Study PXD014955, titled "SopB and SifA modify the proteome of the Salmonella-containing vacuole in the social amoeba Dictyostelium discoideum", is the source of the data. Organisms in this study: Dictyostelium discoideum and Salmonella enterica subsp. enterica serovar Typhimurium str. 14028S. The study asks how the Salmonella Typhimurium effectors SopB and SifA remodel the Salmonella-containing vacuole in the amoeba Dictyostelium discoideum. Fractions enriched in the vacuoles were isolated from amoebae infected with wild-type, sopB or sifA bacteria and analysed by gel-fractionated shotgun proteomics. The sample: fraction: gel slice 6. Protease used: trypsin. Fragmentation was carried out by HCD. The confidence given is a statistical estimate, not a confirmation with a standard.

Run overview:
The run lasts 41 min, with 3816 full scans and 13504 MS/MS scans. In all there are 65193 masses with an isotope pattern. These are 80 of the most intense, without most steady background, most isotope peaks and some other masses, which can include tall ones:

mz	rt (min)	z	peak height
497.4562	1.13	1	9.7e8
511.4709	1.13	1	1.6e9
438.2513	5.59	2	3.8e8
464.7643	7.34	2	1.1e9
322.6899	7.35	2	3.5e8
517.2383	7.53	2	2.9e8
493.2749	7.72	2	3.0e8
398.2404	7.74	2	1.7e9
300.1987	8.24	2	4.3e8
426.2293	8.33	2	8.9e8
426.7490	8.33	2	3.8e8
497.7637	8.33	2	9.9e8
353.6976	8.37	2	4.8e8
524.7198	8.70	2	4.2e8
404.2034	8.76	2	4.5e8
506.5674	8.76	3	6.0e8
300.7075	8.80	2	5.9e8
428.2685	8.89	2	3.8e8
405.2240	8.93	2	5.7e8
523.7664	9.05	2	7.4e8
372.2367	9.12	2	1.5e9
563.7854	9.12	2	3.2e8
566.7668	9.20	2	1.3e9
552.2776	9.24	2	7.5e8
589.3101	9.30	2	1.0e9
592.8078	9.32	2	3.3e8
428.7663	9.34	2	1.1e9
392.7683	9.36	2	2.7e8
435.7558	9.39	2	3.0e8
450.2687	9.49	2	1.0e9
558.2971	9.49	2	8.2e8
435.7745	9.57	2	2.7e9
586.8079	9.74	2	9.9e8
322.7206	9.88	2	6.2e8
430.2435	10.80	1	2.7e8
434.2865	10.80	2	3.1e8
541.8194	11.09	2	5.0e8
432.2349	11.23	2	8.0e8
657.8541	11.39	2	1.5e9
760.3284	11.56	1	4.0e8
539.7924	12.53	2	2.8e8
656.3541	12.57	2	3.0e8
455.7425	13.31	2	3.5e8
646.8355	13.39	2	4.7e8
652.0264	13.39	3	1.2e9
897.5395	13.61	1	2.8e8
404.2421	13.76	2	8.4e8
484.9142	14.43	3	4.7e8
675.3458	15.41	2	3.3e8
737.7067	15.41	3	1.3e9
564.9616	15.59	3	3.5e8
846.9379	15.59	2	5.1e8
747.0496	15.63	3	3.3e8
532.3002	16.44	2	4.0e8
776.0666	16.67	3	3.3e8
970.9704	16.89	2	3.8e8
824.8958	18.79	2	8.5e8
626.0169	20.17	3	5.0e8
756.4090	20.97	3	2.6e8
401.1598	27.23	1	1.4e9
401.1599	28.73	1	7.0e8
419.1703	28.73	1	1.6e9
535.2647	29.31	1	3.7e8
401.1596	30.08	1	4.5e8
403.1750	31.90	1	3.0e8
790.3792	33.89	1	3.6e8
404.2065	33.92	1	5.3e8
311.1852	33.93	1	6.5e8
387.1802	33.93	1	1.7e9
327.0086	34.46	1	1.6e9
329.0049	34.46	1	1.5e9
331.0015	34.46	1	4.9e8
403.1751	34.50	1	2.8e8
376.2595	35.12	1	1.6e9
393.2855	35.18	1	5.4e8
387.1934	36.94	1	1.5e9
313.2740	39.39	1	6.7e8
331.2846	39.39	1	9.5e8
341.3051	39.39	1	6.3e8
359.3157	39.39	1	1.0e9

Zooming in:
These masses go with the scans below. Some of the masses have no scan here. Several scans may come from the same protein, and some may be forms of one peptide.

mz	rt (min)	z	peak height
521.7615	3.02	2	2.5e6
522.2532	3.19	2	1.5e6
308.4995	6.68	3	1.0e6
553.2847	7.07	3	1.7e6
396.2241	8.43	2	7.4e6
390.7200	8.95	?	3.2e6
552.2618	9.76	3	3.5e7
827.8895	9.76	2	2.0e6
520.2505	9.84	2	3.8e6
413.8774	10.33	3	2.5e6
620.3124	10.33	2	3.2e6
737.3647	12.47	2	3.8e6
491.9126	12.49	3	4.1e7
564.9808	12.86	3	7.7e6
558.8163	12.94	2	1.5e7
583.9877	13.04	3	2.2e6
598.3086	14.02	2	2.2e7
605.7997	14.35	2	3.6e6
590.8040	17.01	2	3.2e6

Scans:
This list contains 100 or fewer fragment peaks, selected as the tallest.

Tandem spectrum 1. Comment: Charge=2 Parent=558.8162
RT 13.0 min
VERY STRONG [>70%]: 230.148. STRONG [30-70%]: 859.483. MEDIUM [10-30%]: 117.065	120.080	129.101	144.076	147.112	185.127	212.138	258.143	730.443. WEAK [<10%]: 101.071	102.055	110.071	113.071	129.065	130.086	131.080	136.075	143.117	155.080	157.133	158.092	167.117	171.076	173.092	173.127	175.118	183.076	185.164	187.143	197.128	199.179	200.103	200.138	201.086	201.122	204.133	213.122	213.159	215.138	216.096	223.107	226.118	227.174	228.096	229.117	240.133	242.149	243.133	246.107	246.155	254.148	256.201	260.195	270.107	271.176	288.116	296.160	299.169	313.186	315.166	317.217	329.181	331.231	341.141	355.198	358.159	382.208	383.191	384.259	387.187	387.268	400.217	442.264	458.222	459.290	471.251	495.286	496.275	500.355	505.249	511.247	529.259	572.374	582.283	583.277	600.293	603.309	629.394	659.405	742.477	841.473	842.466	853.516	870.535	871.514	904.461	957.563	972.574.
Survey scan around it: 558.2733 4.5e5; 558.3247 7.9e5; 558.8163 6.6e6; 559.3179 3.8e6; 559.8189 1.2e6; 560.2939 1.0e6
Best candidate: (+57.02)-SIEASLQAIK (leaning, 75%)
Protein: Large ribosomal subunit protein uL3 (rpl3, P34113), if the peptide is right
Fragment ions: {"Q immonium": 101.07, "E immonium": 102.06, "a1": 117.07, "y1-H2O": 129.10, "y1-NH3": 130.09, "y1": 147.11, "int(AI-CO)": 157.13, "int(EA-CO)": 173.09, "int(SL-CO)": 173.13, "int(EA-H2O)": 183.08, "int(AI)": 185.13, "int(QA)": 200.10, "int(EA)": 201.09, "int(SL)": 201.12, "int(IE-CO)": 215.14, "a2": 230.15, "b2-H2O": 240.13, "int(LQ)": 242.15, "int(IE)": 243.13, "b2": 258.14, "y2": 260.20, "int(EAS-H2O)": 270.11, "int(EAS)": 288.12, "int(LQA)": 313.19, "int(SLQ)": 329.18, "y3": 331.23, "b3": 387.19, "int(ASLQ)": 400.22, "y4-NH3": 442.26, "b4": 458.22, "y4": 459.29, "y5": 572.37, "y6": 659.41, "y7": 730.44, "y8-H2O": 841.47, "y8": 859.48, "y9": 972.57}

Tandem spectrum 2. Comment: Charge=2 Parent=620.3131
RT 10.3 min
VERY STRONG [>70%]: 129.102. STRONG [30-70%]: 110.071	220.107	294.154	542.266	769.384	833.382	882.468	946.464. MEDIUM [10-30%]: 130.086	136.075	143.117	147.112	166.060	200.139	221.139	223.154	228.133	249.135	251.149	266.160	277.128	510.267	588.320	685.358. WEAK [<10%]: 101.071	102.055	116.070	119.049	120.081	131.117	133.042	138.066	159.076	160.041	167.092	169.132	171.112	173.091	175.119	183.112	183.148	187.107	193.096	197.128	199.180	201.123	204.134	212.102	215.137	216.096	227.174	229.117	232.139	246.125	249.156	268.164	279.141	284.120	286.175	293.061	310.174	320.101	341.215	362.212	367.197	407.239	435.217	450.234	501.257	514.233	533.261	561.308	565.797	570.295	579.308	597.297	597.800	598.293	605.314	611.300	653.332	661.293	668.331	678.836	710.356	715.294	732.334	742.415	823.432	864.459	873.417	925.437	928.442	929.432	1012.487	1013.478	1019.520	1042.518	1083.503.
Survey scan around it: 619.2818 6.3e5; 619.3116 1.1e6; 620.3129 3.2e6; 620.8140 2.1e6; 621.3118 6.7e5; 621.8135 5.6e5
Best candidate: (+57.02)-VHLTAFM(+15.99)GYK (leaning, 65%) / VH(+57.02)LTAFM(+15.99)GYK (doubtful, 15%)
The site of the modification is ambiguous.
Protein: Large ribosomal subunit protein uL3 (rpl3, P34113), if the peptide is right
Fragment ions for the leading candidate: {"H immonium": 110.07, "F immonium": 120.08, "a1": 129.10, "y1-NH3": 130.09, "Y immonium": 136.08, "y1": 147.11, "int(TA)": 173.09, "int(LT-H2O)": 197.13, "int(LT)": 215.14, "int(HL-CO)": 223.15, "int(HL)": 251.15, "a2": 266.16, "int(LTA-H2O)": 268.16, "int(LTA)": 286.18, "b2": 294.15, "y2": 310.17, "y3": 367.20, "b3": 407.24, "y4-CH4SO": 450.23, "y9-CH4SO 2+": 510.27, "y4": 514.23, "y9-H2O 2+": 533.26, "y9 2+": 542.27, "b5-H2O": 561.31, "y5-CH4SO": 597.30, "precursor-H2O 2+": 611.30, "y5": 661.29, "y6": 732.33, "y7-CH4SO": 769.38, "y7": 833.38, "b7": 873.42, "y8-CH4SO": 882.47, "y8-NH3": 929.43, "y8": 946.46, "y9-CH4SO": 1019.52}

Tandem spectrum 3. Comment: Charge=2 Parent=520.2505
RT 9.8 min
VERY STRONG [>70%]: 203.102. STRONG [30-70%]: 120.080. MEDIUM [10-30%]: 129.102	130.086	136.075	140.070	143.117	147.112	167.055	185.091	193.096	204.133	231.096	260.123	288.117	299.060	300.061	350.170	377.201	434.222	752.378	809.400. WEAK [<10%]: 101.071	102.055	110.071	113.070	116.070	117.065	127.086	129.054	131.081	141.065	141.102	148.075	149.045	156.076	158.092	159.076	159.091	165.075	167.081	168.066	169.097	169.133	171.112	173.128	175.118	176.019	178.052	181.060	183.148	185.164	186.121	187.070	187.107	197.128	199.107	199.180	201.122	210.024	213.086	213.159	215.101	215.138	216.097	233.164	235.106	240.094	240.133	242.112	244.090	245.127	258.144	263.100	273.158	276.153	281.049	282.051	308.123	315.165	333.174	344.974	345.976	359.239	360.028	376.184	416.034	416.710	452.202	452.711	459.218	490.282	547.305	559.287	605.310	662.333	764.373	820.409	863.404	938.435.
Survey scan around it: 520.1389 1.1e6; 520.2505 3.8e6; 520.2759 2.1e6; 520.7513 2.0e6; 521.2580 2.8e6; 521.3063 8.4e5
Best candidate: TEFDLTE(+57.02)K (doubtful, 35%) / TEFD(+57.02)LTEK (doubtful, 20%) / (+57.02)-TEFDLTEK (doubtful, 15%)
The site of the modification is ambiguous.
Protein: Large ribosomal subunit protein uL3 (rpl3, P34113), if the peptide is right
Fragment ions for the leading candidate: {"E immonium": 102.06, "F immonium": 120.08, "y1-H2O": 129.10, "y1-NH3": 130.09, "y1": 147.11, "a2": 203.10, "b2-H2O": 213.09, "b2": 231.10, "y2-H2O": 315.17, "y2": 333.17, "a3": 350.17, "int(FDL)": 376.18, "y3": 434.22, "y4": 547.31, "y5": 662.33, "y6": 809.40, "y7": 938.44}

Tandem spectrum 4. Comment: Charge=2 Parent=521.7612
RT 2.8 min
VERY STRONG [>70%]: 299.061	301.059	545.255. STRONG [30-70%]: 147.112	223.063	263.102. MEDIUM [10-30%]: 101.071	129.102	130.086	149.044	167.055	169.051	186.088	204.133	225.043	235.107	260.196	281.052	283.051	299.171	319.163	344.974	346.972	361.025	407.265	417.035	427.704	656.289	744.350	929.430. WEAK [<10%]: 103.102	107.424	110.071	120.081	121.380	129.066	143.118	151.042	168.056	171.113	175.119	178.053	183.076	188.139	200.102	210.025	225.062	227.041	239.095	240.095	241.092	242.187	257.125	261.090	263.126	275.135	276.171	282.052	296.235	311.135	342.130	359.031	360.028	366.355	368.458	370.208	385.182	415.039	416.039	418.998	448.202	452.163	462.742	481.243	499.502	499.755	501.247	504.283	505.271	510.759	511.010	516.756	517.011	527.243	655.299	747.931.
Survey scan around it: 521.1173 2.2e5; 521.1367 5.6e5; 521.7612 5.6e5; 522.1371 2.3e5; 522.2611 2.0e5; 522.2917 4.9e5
Best candidate: IGQAQPEDGK (confident, 99%)
Protein: Large ribosomal subunit protein uL3 (rpl3, P34113)
Fragment ions: {"Q immonium": 101.07, "y1-H2O": 129.10, "y1-NH3": 130.09, "a2": 143.12, "y1": 147.11, "b2": 171.11, "y2": 204.13, "int(GQA)": 257.13, "b3": 299.17, "y3": 319.16, "int(PED)": 342.13, "b4": 370.21, "int(GQAQ)": 385.18, "y8-H2O 2+": 427.70, "y4": 448.20, "b5-NH3": 481.24, "y5-H2O": 527.24, "y5": 545.26, "y6-H2O": 655.30, "y6-NH3": 656.29, "y7": 744.35, "y9": 929.43}

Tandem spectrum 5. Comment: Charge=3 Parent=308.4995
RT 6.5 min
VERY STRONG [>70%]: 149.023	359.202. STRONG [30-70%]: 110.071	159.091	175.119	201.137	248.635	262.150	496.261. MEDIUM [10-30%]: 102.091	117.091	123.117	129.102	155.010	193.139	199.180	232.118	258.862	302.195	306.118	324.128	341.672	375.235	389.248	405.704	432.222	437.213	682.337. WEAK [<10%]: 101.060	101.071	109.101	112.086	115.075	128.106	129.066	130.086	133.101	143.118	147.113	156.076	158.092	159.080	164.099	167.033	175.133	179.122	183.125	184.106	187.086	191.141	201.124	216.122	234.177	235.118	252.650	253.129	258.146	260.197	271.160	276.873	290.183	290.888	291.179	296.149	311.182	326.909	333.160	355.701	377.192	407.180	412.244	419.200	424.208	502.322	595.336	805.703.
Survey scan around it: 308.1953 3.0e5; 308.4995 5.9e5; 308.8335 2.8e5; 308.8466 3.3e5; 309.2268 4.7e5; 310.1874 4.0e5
Best candidate: IGAWHPSR (confident, 99%)
Protein: Large ribosomal subunit protein uL3 (rpl3, P34113)
Fragment ions: {"int(GA-CO)": 101.07, "H immonium": 110.07, "R-NH3 immonium": 112.09, "int(GA)": 129.07, "a2": 143.12, "y1-NH3": 158.09, "W immonium": 159.09, "y1": 175.12, "int(HP)": 235.12, "y4 2+": 248.64, "y2": 262.15, "y5-NH3 2+": 333.16, "y5 2+": 341.67, "y3": 359.20, "y6 2+": 377.19, "y7 2+": 405.70, "y4": 496.26, "y5": 682.34}

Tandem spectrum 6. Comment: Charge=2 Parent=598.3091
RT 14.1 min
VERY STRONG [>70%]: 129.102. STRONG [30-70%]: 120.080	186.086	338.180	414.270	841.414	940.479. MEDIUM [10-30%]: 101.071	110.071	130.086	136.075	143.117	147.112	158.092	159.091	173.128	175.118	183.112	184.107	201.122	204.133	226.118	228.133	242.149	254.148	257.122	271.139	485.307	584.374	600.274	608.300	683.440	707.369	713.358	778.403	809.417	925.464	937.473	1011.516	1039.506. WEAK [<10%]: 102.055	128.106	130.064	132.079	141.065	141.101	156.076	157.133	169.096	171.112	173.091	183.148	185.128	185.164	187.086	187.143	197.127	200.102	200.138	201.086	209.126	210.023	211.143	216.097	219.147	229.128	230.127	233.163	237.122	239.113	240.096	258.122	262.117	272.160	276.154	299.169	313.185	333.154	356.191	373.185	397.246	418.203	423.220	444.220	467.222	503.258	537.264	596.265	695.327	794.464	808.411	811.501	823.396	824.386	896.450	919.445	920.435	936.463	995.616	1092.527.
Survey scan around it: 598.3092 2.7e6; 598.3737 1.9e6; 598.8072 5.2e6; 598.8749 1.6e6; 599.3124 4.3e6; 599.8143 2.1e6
Best candidate: (+57.02)-VNFAVANFEK (fairly confident, 85%)
Protein: Large ribosomal subunit protein uL3 (rpl3, P34113)
Fragment ions: {"E immonium": 102.06, "F immonium": 120.08, "a1": 129.10, "y1-NH3": 130.09, "y1": 147.11, "int(AVA)": 242.15, "b2": 271.14, "y2": 276.15, "int(NFA)": 333.15, "int(AVAN)": 356.19, "b3": 418.20, "y3": 423.22, "y4": 537.26, "y5": 608.30, "y6": 707.37, "y7": 778.40, "y8": 925.46, "y9": 1039.51}

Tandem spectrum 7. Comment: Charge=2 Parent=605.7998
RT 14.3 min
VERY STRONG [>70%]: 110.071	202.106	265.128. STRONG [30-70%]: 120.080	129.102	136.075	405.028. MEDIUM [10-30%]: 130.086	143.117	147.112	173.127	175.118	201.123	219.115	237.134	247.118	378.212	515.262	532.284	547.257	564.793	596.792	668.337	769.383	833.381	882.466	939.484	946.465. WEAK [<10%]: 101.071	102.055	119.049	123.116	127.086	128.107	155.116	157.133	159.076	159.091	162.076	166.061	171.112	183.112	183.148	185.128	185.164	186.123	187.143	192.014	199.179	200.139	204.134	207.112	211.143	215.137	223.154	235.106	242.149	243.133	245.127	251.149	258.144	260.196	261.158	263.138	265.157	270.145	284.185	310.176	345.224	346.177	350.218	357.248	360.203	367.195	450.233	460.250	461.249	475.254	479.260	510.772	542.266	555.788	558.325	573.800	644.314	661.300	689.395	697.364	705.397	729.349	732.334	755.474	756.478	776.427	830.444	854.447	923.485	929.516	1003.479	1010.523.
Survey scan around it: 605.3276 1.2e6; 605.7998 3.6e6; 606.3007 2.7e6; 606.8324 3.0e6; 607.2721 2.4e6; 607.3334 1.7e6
Best candidate: (+27.99)-VHLTAFM(+15.99)GYK (fairly confident, 90%)
Protein: Large ribosomal subunit protein uL3 (rpl3, P34113)
Fragment ions: {"H immonium": 110.07, "F immonium": 120.08, "y1-H2O": 129.10, "y1-NH3": 130.09, "Y immonium": 136.08, "y1": 147.11, "int(LT-CO)": 187.14, "int(LT)": 215.14, "int(HL-CO)": 223.15, "a2": 237.13, "b2-H2O": 247.12, "int(HL)": 251.15, "b2": 265.13, "y2": 310.18, "a3": 350.22, "b3-H2O": 360.20, "y3": 367.20, "b3": 378.21, "y4-CH4SO": 450.23, "b4-H2O": 461.25, "b4": 479.26, "b5-H2O": 532.28, "y9 2+": 542.27, "precursor-CH4SO 2+": 573.80, "precursor-H2O 2+": 596.79, "y5": 661.30, "y6-CH4SO": 668.34, "b6": 697.36, "y6": 732.33, "y7-CH4SO": 769.38, "y7": 833.38, "y8-CH4SO": 882.47, "y8": 946.47}

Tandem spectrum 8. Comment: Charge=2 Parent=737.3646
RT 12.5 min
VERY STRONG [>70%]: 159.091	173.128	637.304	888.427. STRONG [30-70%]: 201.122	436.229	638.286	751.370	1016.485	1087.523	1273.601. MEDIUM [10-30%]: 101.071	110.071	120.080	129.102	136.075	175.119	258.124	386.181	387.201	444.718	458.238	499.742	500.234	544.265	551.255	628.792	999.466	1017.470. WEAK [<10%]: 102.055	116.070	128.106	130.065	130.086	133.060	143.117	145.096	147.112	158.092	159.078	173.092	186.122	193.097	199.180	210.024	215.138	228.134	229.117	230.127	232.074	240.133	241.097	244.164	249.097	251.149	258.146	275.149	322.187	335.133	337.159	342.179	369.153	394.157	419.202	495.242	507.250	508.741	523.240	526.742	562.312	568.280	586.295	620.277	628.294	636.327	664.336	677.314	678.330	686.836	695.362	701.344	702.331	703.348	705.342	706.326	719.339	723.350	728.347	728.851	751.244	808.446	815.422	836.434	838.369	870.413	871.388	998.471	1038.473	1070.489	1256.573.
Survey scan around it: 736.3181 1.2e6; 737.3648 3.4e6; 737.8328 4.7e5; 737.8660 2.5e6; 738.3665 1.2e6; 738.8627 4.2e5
Best candidate: TVWAQHLSDNFR (confident, 99%)
Protein: Large ribosomal subunit protein uL3 (rpl3, P34113)
Fragment ions: {"Q immonium": 101.07, "H immonium": 110.07, "F immonium": 120.08, "y1-NH3": 158.09, "W immonium": 159.09, "a2": 173.13, "y1": 175.12, "b2": 201.12, "int(WA-CO)": 230.13, "int(HL)": 251.15, "int(WA)": 258.12, "y2": 322.19, "int(AQH)": 337.16, "int(WAQ)": 386.18, "b3": 387.20, "y3-NH3": 419.20, "y3": 436.23, "y7 2+": 444.72, "b4": 458.24, "y8-H2O 2+": 499.74, "y8-NH3 2+": 500.23, "int(WAQH)": 523.24, "y9 2+": 544.27, "y4": 551.26, "b5-H2O": 568.28, "b5": 586.30, "y5-H2O": 620.28, "y10-H2O 2+": 628.29, "y10-NH3 2+": 628.79, "y10 2+": 637.30, "y5": 638.29, "y11-NH3 2+": 678.33, "y11 2+": 686.84, "a6": 695.36, "b6-H2O": 705.34, "b6-NH3": 706.33, "b6": 723.35, "precursor-NH3 2+": 728.85, "y6": 751.37, "a7": 808.45, "b7": 836.43, "y7-H2O": 870.41, "y7": 888.43, "y8-H2O": 998.47, "y8-NH3": 999.47, "y8": 1016.49, "y9-NH3": 1070.49, "y9": 1087.52, "y10-NH3": 1256.57, "y10": 1273.60}

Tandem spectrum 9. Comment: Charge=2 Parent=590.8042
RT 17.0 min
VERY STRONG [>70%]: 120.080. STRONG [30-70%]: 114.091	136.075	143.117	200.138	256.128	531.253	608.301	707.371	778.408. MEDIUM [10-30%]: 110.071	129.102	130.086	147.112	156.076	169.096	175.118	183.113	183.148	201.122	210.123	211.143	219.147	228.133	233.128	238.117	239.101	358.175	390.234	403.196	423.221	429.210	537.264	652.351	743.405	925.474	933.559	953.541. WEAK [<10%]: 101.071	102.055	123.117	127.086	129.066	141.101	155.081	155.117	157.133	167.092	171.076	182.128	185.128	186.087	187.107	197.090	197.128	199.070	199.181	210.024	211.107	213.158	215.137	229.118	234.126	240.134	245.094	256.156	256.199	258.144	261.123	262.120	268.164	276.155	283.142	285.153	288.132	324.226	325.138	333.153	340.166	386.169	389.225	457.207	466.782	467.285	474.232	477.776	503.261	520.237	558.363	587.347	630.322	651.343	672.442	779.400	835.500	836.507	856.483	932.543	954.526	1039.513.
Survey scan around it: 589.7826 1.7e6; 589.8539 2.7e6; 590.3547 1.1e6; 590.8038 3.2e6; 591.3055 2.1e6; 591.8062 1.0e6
Relative to scan 6, this peptide measures about 15.01 Da lighter. Shared peaks include that scan's y2, y3, y4, y5, y6, y7, y8 and y9. Moved by the same mass: scan 6's b2 to 256.13, b3 to 403.20.
Best candidate: (+42.01)-VNFAVANFEK (leaning, 75%)
Protein: Large ribosomal subunit protein uL3 (rpl3, P34113), if the peptide is right
Fragment ions: {"E immonium": 102.06, "a1": 114.09, "F immonium": 120.08, "y1-H2O": 129.10, "y1-NH3": 130.09, "y1": 147.11, "int(AN)": 186.09, "a2": 228.13, "b2-H2O": 238.12, "b2-NH3": 239.10, "b2": 256.13, "y2-H2O": 258.14, "int(NF)": 262.12, "y2": 276.16, "int(VAN)": 285.15, "int(NFA)": 333.15, "b3-NH3": 386.17, "b3": 403.20, "y3": 423.22, "b4-NH3": 457.21, "b4": 474.23, "y4-NH3": 520.24, "y4": 537.26, "y5": 608.30, "y6": 707.37, "y7": 778.41, "y8": 925.47, "y9": 1039.51}

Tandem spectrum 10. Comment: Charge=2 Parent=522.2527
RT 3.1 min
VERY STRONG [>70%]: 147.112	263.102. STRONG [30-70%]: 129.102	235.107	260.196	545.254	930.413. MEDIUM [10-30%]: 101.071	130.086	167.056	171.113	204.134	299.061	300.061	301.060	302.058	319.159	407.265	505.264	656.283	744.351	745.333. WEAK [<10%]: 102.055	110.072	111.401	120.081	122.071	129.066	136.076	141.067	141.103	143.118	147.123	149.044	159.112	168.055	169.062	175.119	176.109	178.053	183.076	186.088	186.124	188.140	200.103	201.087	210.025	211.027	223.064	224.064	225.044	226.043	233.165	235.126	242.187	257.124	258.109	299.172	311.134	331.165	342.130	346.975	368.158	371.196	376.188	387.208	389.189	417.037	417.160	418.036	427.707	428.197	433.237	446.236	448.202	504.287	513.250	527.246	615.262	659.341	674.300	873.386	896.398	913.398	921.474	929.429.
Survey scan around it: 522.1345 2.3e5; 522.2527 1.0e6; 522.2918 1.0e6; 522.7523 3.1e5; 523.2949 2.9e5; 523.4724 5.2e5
Relative to scan 4, the neutral mass is about 0.98 Da heavier. The peaks in common include that scan's b2, b3, y1, y2, y3, y4 and y5. Moved by the same mass: scan 4's y7 to 745.33, y9 to 930.41.
Best candidate: IGQAQ(+0.98)PEDGK (fairly confident, 95%)
Protein: Large ribosomal subunit protein uL3 (rpl3, P34113)
Fragment ions: {"Q immonium": 101.07, "E immonium": 102.06, "y1-H2O": 129.10, "y1-NH3": 130.09, "a2": 143.12, "y1": 147.11, "b2": 171.11, "y2-H2O": 186.12, "y2": 204.13, "int(GQA)": 257.12, "b3": 299.17, "y3": 319.16, "int(PED)": 342.13, "y8-H2O 2+": 428.20, "y4": 448.20, "precursor-H2O 2+": 513.25, "y5-H2O": 527.25, "y5": 545.25, "y6-H2O": 656.28, "y6": 674.30, "y7": 745.33, "y8": 873.39, "y9-NH3": 913.40, "y9": 930.41}

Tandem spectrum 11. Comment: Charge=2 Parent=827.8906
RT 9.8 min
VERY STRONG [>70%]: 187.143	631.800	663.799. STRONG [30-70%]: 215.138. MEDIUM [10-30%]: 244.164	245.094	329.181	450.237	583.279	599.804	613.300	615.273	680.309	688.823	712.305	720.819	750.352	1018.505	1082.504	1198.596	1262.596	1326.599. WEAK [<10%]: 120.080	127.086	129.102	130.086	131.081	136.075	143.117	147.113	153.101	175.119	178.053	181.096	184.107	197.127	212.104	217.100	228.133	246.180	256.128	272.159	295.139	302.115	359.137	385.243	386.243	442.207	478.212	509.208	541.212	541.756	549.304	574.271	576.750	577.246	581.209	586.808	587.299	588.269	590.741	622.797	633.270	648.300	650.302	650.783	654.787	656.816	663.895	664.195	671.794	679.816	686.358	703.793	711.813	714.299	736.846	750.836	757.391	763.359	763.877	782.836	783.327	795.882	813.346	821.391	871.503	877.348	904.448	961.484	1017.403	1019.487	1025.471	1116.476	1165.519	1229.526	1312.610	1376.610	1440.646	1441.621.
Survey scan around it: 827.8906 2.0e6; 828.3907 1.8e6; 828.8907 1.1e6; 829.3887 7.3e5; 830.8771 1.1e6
Best candidate: TINPM(+15.99)GGFAHYGM(+15.99)VK (confident, 99%)
Protein: Large ribosomal subunit protein uL3 (rpl3, P34113)
Fragment ions: {"F immonium": 120.08, "y1-H2O": 129.10, "y1-NH3": 130.09, "Y immonium": 136.08, "y1": 147.11, "int(NP-CO)": 184.11, "a2": 187.14, "b2-H2O": 197.13, "int(NP)": 212.10, "b2": 215.14, "int(PM(+15.99)-CO)": 217.10, "int(IN)": 228.13, "int(PM(+15.99))": 245.09, "y2": 246.18, "int(PM(+15.99)G)": 302.12, "b3": 329.18, "int(NPM(+15.99))": 359.14, "y4": 450.24, "y10 2+": 541.76, "y5-CH4SO": 549.30, "y5": 613.30, "y11 2+": 615.27, "y12-CH4SO 2+": 631.80, "y12 2+": 663.80, "y6-CH4SO": 686.36, "y13-CH4SO 2+": 688.82, "y13-NH3 2+": 712.31, "y13 2+": 720.82, "y6": 750.35, "y7-CH4SO": 757.39, "precursor-CH4SO 2+": 795.88, "y7": 821.39, "y9-CH4SO": 961.48, "y10-CH4SO": 1018.51, "y9": 1025.47, "y10": 1082.50, "y11": 1229.53, "y12-CH4SO": 1262.60, "y12": 1326.60, "y13": 1440.65}

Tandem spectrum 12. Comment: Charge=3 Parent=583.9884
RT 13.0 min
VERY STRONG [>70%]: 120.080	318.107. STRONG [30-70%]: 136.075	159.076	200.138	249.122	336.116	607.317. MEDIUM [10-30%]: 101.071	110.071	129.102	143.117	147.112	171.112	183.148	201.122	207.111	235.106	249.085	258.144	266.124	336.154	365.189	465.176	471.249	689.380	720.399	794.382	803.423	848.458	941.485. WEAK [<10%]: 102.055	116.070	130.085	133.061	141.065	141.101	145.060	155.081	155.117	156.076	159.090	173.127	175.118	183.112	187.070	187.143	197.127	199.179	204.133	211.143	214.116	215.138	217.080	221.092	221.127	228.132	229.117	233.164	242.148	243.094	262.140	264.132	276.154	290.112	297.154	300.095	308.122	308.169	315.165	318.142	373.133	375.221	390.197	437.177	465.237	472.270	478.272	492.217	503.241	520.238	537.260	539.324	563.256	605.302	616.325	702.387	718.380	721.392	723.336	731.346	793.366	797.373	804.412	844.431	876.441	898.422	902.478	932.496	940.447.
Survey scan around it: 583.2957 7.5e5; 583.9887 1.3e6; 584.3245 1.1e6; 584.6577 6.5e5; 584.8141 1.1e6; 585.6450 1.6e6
Best candidate: (+57.02)-AHVLEIQVNGGSIVEK (leaning, 65%) / AH(+57.02)VLEIQVNGGSIVEK (doubtful, 10%)
The site of the modification is ambiguous.
Protein: Large ribosomal subunit protein uL3 (rpl3, P34113), if the peptide is right
Fragment ions for the leading candidate: {"a1": 101.07, "E immonium": 102.06, "H immonium": 110.07, "y1-H2O": 129.10, "y1-NH3": 130.09, "y1": 147.11, "y2-H2O": 258.14, "b2": 266.12, "y2": 276.15, "y6-NH3 2+": 308.17, "b3": 365.19, "y3": 375.22, "b4": 478.27, "b5": 607.32, "y7": 689.38, "b6-H2O": 702.39, "b6": 720.40, "y8": 803.42, "b7": 848.46}

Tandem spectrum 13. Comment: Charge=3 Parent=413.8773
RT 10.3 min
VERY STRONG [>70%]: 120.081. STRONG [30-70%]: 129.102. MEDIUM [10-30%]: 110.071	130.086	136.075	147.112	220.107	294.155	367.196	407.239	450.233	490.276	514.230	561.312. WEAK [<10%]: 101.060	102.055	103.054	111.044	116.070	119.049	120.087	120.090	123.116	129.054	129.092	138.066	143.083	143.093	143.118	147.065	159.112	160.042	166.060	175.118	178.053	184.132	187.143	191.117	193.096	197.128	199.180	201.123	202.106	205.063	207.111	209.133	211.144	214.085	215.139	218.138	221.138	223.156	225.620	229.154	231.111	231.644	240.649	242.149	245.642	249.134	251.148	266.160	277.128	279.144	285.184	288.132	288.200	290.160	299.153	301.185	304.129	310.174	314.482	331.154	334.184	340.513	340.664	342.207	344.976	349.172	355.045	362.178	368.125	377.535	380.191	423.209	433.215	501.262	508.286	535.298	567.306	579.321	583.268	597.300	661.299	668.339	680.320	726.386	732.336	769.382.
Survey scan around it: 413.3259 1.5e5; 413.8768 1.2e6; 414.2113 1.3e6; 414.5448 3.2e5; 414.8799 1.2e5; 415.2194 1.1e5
Relative to scan 7, this peptide measures about 29.03 Da heavier. Shared peaks include scan 7's y1, y2, y3, y5 and y6. Moved by the same mass: scan 7's b2 to 294.16, b3 to 407.24, b4 to 508.29, b6 to 726.39.
Best candidate: (+57.02)-VHLTAFM(+15.99)GYK (tentative, 60%) / VH(+57.02)LTAFM(+15.99)GYK (doubtful, 15%)
The site of the modification is ambiguous.
Protein: Large ribosomal subunit protein uL3 (rpl3, P34113), if the peptide is right
Fragment ions for the leading candidate: {"H immonium": 110.07, "F immonium": 120.08, "a1": 129.10, "y1-NH3": 130.09, "Y immonium": 136.08, "y1": 147.11, "int(LT-CO)": 187.14, "int(LT-H2O)": 197.13, "int(M(+15.99)G)": 205.06, "int(LT)": 215.14, "int(HL-CO)": 223.16, "b4-H2O 2+": 245.64, "int(HL)": 251.15, "a2": 266.16, "b2": 294.16, "y5-CH4SO 2+": 299.15, "y2": 310.17, "y5 2+": 331.15, "y3": 367.20, "int(M(+15.99)GY)": 368.13, "b3": 407.24, "y4-CH4SO": 450.23, "b4-H2O": 490.28, "b4": 508.29, "y4": 514.23, "b5-H2O": 561.31, "b5": 579.32, "y5-CH4SO": 597.30, "y5": 661.30, "y6-CH4SO": 668.34, "b6": 726.39, "y6": 732.34, "y7-CH4SO": 769.38}

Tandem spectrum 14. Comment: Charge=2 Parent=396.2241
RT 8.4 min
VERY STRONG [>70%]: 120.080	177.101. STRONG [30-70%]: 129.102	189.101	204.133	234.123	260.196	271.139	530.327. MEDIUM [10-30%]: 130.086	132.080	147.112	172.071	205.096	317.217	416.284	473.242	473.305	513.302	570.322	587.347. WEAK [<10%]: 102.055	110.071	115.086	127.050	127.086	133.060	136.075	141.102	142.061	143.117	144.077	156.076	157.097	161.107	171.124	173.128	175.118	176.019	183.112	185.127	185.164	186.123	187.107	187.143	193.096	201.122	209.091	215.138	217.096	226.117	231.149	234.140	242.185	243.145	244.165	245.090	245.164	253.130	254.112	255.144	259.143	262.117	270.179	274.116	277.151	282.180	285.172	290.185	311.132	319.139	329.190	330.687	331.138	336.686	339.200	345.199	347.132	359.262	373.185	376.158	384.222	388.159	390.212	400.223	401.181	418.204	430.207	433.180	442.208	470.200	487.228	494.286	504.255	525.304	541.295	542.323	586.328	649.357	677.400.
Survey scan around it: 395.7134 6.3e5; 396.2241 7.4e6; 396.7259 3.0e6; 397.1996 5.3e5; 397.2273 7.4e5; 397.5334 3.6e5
Best candidate: (+57.02)-GFNGVIK (fairly confident, 85%)
Protein: Large ribosomal subunit protein uL3 (rpl3, P34113)
Fragment ions: {"F immonium": 120.08, "y1-H2O": 129.10, "y1-NH3": 130.09, "y1": 147.11, "a2": 234.12, "y2-H2O": 242.19, "y2": 260.20, "b2": 262.12, "int(GVI)": 270.18, "int(NGV)": 271.14, "int(FNG)": 319.14, "y6-NH3 2+": 330.69, "y6 2+": 339.20, "y3": 359.26, "b3": 376.16, "int(NGVI)": 384.22, "y4": 416.28, "int(FNGV)": 418.20, "b4": 433.18, "y5-NH3": 513.30, "y5": 530.33, "y6": 677.40}

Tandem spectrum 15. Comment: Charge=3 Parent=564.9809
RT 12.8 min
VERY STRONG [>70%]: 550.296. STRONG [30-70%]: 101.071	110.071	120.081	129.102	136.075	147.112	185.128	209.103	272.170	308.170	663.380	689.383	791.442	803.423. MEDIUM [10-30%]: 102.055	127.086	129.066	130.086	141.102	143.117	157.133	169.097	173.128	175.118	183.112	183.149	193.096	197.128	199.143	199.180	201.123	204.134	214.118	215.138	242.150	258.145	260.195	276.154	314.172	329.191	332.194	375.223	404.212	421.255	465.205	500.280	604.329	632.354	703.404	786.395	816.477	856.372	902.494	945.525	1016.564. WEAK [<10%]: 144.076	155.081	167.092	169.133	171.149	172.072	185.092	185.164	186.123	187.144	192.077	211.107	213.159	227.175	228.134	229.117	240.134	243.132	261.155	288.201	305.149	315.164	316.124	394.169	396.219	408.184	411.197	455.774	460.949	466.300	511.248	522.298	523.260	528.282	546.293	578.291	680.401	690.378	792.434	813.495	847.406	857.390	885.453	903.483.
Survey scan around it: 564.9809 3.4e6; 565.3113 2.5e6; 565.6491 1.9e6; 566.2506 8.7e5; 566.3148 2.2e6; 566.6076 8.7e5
Best candidate: AHVLEIQVNGGSIVEK (confident, 99%)
Protein: Large ribosomal subunit protein uL3 (rpl3, P34113)
Fragment ions: {"Q immonium": 101.07, "E immonium": 102.06, "H immonium": 110.07, "y1-H2O": 129.10, "y1-NH3": 130.09, "y1": 147.11, "b2": 209.10, "y2-H2O": 258.15, "y2": 276.15, "b3": 308.17, "int(GGSI)": 315.16, "int(NGGS)": 316.12, "b6 2+": 332.19, "y3": 375.22, "b7 2+": 396.22, "b4": 421.26, "a5": 522.30, "b5": 550.30, "y6": 632.35, "b6": 663.38, "y7": 689.38, "y8-NH3": 786.40, "b7": 791.44, "y8": 803.42, "y9": 902.49}

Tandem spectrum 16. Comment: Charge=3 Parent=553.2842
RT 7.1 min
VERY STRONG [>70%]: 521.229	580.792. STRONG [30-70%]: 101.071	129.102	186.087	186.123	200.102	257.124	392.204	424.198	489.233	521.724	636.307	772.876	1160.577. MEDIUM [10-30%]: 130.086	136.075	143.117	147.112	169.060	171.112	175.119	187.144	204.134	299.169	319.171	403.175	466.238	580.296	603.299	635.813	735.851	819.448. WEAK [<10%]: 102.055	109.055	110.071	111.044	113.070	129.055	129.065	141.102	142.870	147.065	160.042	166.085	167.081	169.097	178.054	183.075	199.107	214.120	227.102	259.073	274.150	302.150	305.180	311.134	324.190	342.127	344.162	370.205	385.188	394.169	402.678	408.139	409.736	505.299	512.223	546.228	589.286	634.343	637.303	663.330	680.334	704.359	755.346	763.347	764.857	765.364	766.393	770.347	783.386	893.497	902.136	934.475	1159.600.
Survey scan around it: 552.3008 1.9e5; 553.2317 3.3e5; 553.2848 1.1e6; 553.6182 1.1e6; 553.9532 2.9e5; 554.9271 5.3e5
Against scan 10, the neutral mass is about 614.34 Da heavier. Shared peaks include scan 10's b2, b3, y1 and y2.
Best candidate: IGQAQPEDGKQ(+0.98)ISTGK (confident, 98%)
Protein: Large ribosomal subunit protein uL3 (rpl3, P34113)
Fragment ions: {"Q immonium": 101.07, "E immonium": 102.06, "y1-H2O": 129.10, "y1-NH3": 130.09, "a2": 143.12, "y1": 147.11, "b2": 171.11, "y2-H2O": 186.12, "y2": 204.13, "int(GQA)": 257.12, "b3": 299.17, "y3": 305.18, "int(PED)": 342.13, "b4": 370.21, "y4": 392.20, "y5": 505.30, "y11 2+": 580.79, "y6": 634.34, "y12-H2O 2+": 635.81, "y12-NH3 2+": 636.31, "y13 2+": 680.33, "y14-NH3 2+": 735.85, "y15 2+": 772.88, "y8": 819.45, "y9": 934.48, "y11": 1160.58}

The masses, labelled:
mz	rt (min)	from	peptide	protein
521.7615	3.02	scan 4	IGQAQPEDGK	rpl3
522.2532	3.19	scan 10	IGQAQ(+0.98)PEDGK	rpl3
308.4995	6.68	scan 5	IGAWHPSR	rpl3
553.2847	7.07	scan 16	IGQAQPEDGKQ(+0.98)ISTGK	rpl3
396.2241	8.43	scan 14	(+57.02)-GFNGVIK	rpl3
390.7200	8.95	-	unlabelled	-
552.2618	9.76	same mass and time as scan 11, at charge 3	TINPM(+15.99)GGFAHYGM(+15.99)VK	rpl3
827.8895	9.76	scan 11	TINPM(+15.99)GGFAHYGM(+15.99)VK	rpl3
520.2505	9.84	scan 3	TEFDLTE(+57.02)K (only a guess)	rpl3, if the peptide is right
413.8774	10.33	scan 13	(+57.02)-VHLTAFM(+15.99)GYK (uncertain)	rpl3, if the peptide is right
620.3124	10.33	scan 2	(+57.02)-VHLTAFM(+15.99)GYK (uncertain)	rpl3, if the peptide is right
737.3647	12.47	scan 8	TVWAQHLSDNFR	rpl3
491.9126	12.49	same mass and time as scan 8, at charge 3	TVWAQHLSDNFR	rpl3
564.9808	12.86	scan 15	AHVLEIQVNGGSIVEK	rpl3
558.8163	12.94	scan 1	(+57.02)-SIEASLQAIK (uncertain)	rpl3, if the peptide is right
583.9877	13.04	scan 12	(+57.02)-AHVLEIQVNGGSIVEK (uncertain)	rpl3, if the peptide is right
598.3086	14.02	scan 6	(+57.02)-VNFAVANFEK	rpl3
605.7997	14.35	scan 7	(+27.99)-VHLTAFM(+15.99)GYK	rpl3
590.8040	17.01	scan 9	(+42.01)-VNFAVANFEK (uncertain)	rpl3, if the peptide is right

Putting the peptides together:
- Scans 4, 5, 6, 7, 8, 10, 11, 14, 15 and 16: 9 peptides of Large ribosomal subunit protein uL3 (rpl3, P34113). These scans cover residues 41-50, 104-115, 179-204, 228-234, 255-262, 288-303 and 312-326 of its 398 residues. Scans 1, 2, 3, 9, 12 and 13 may belong here too.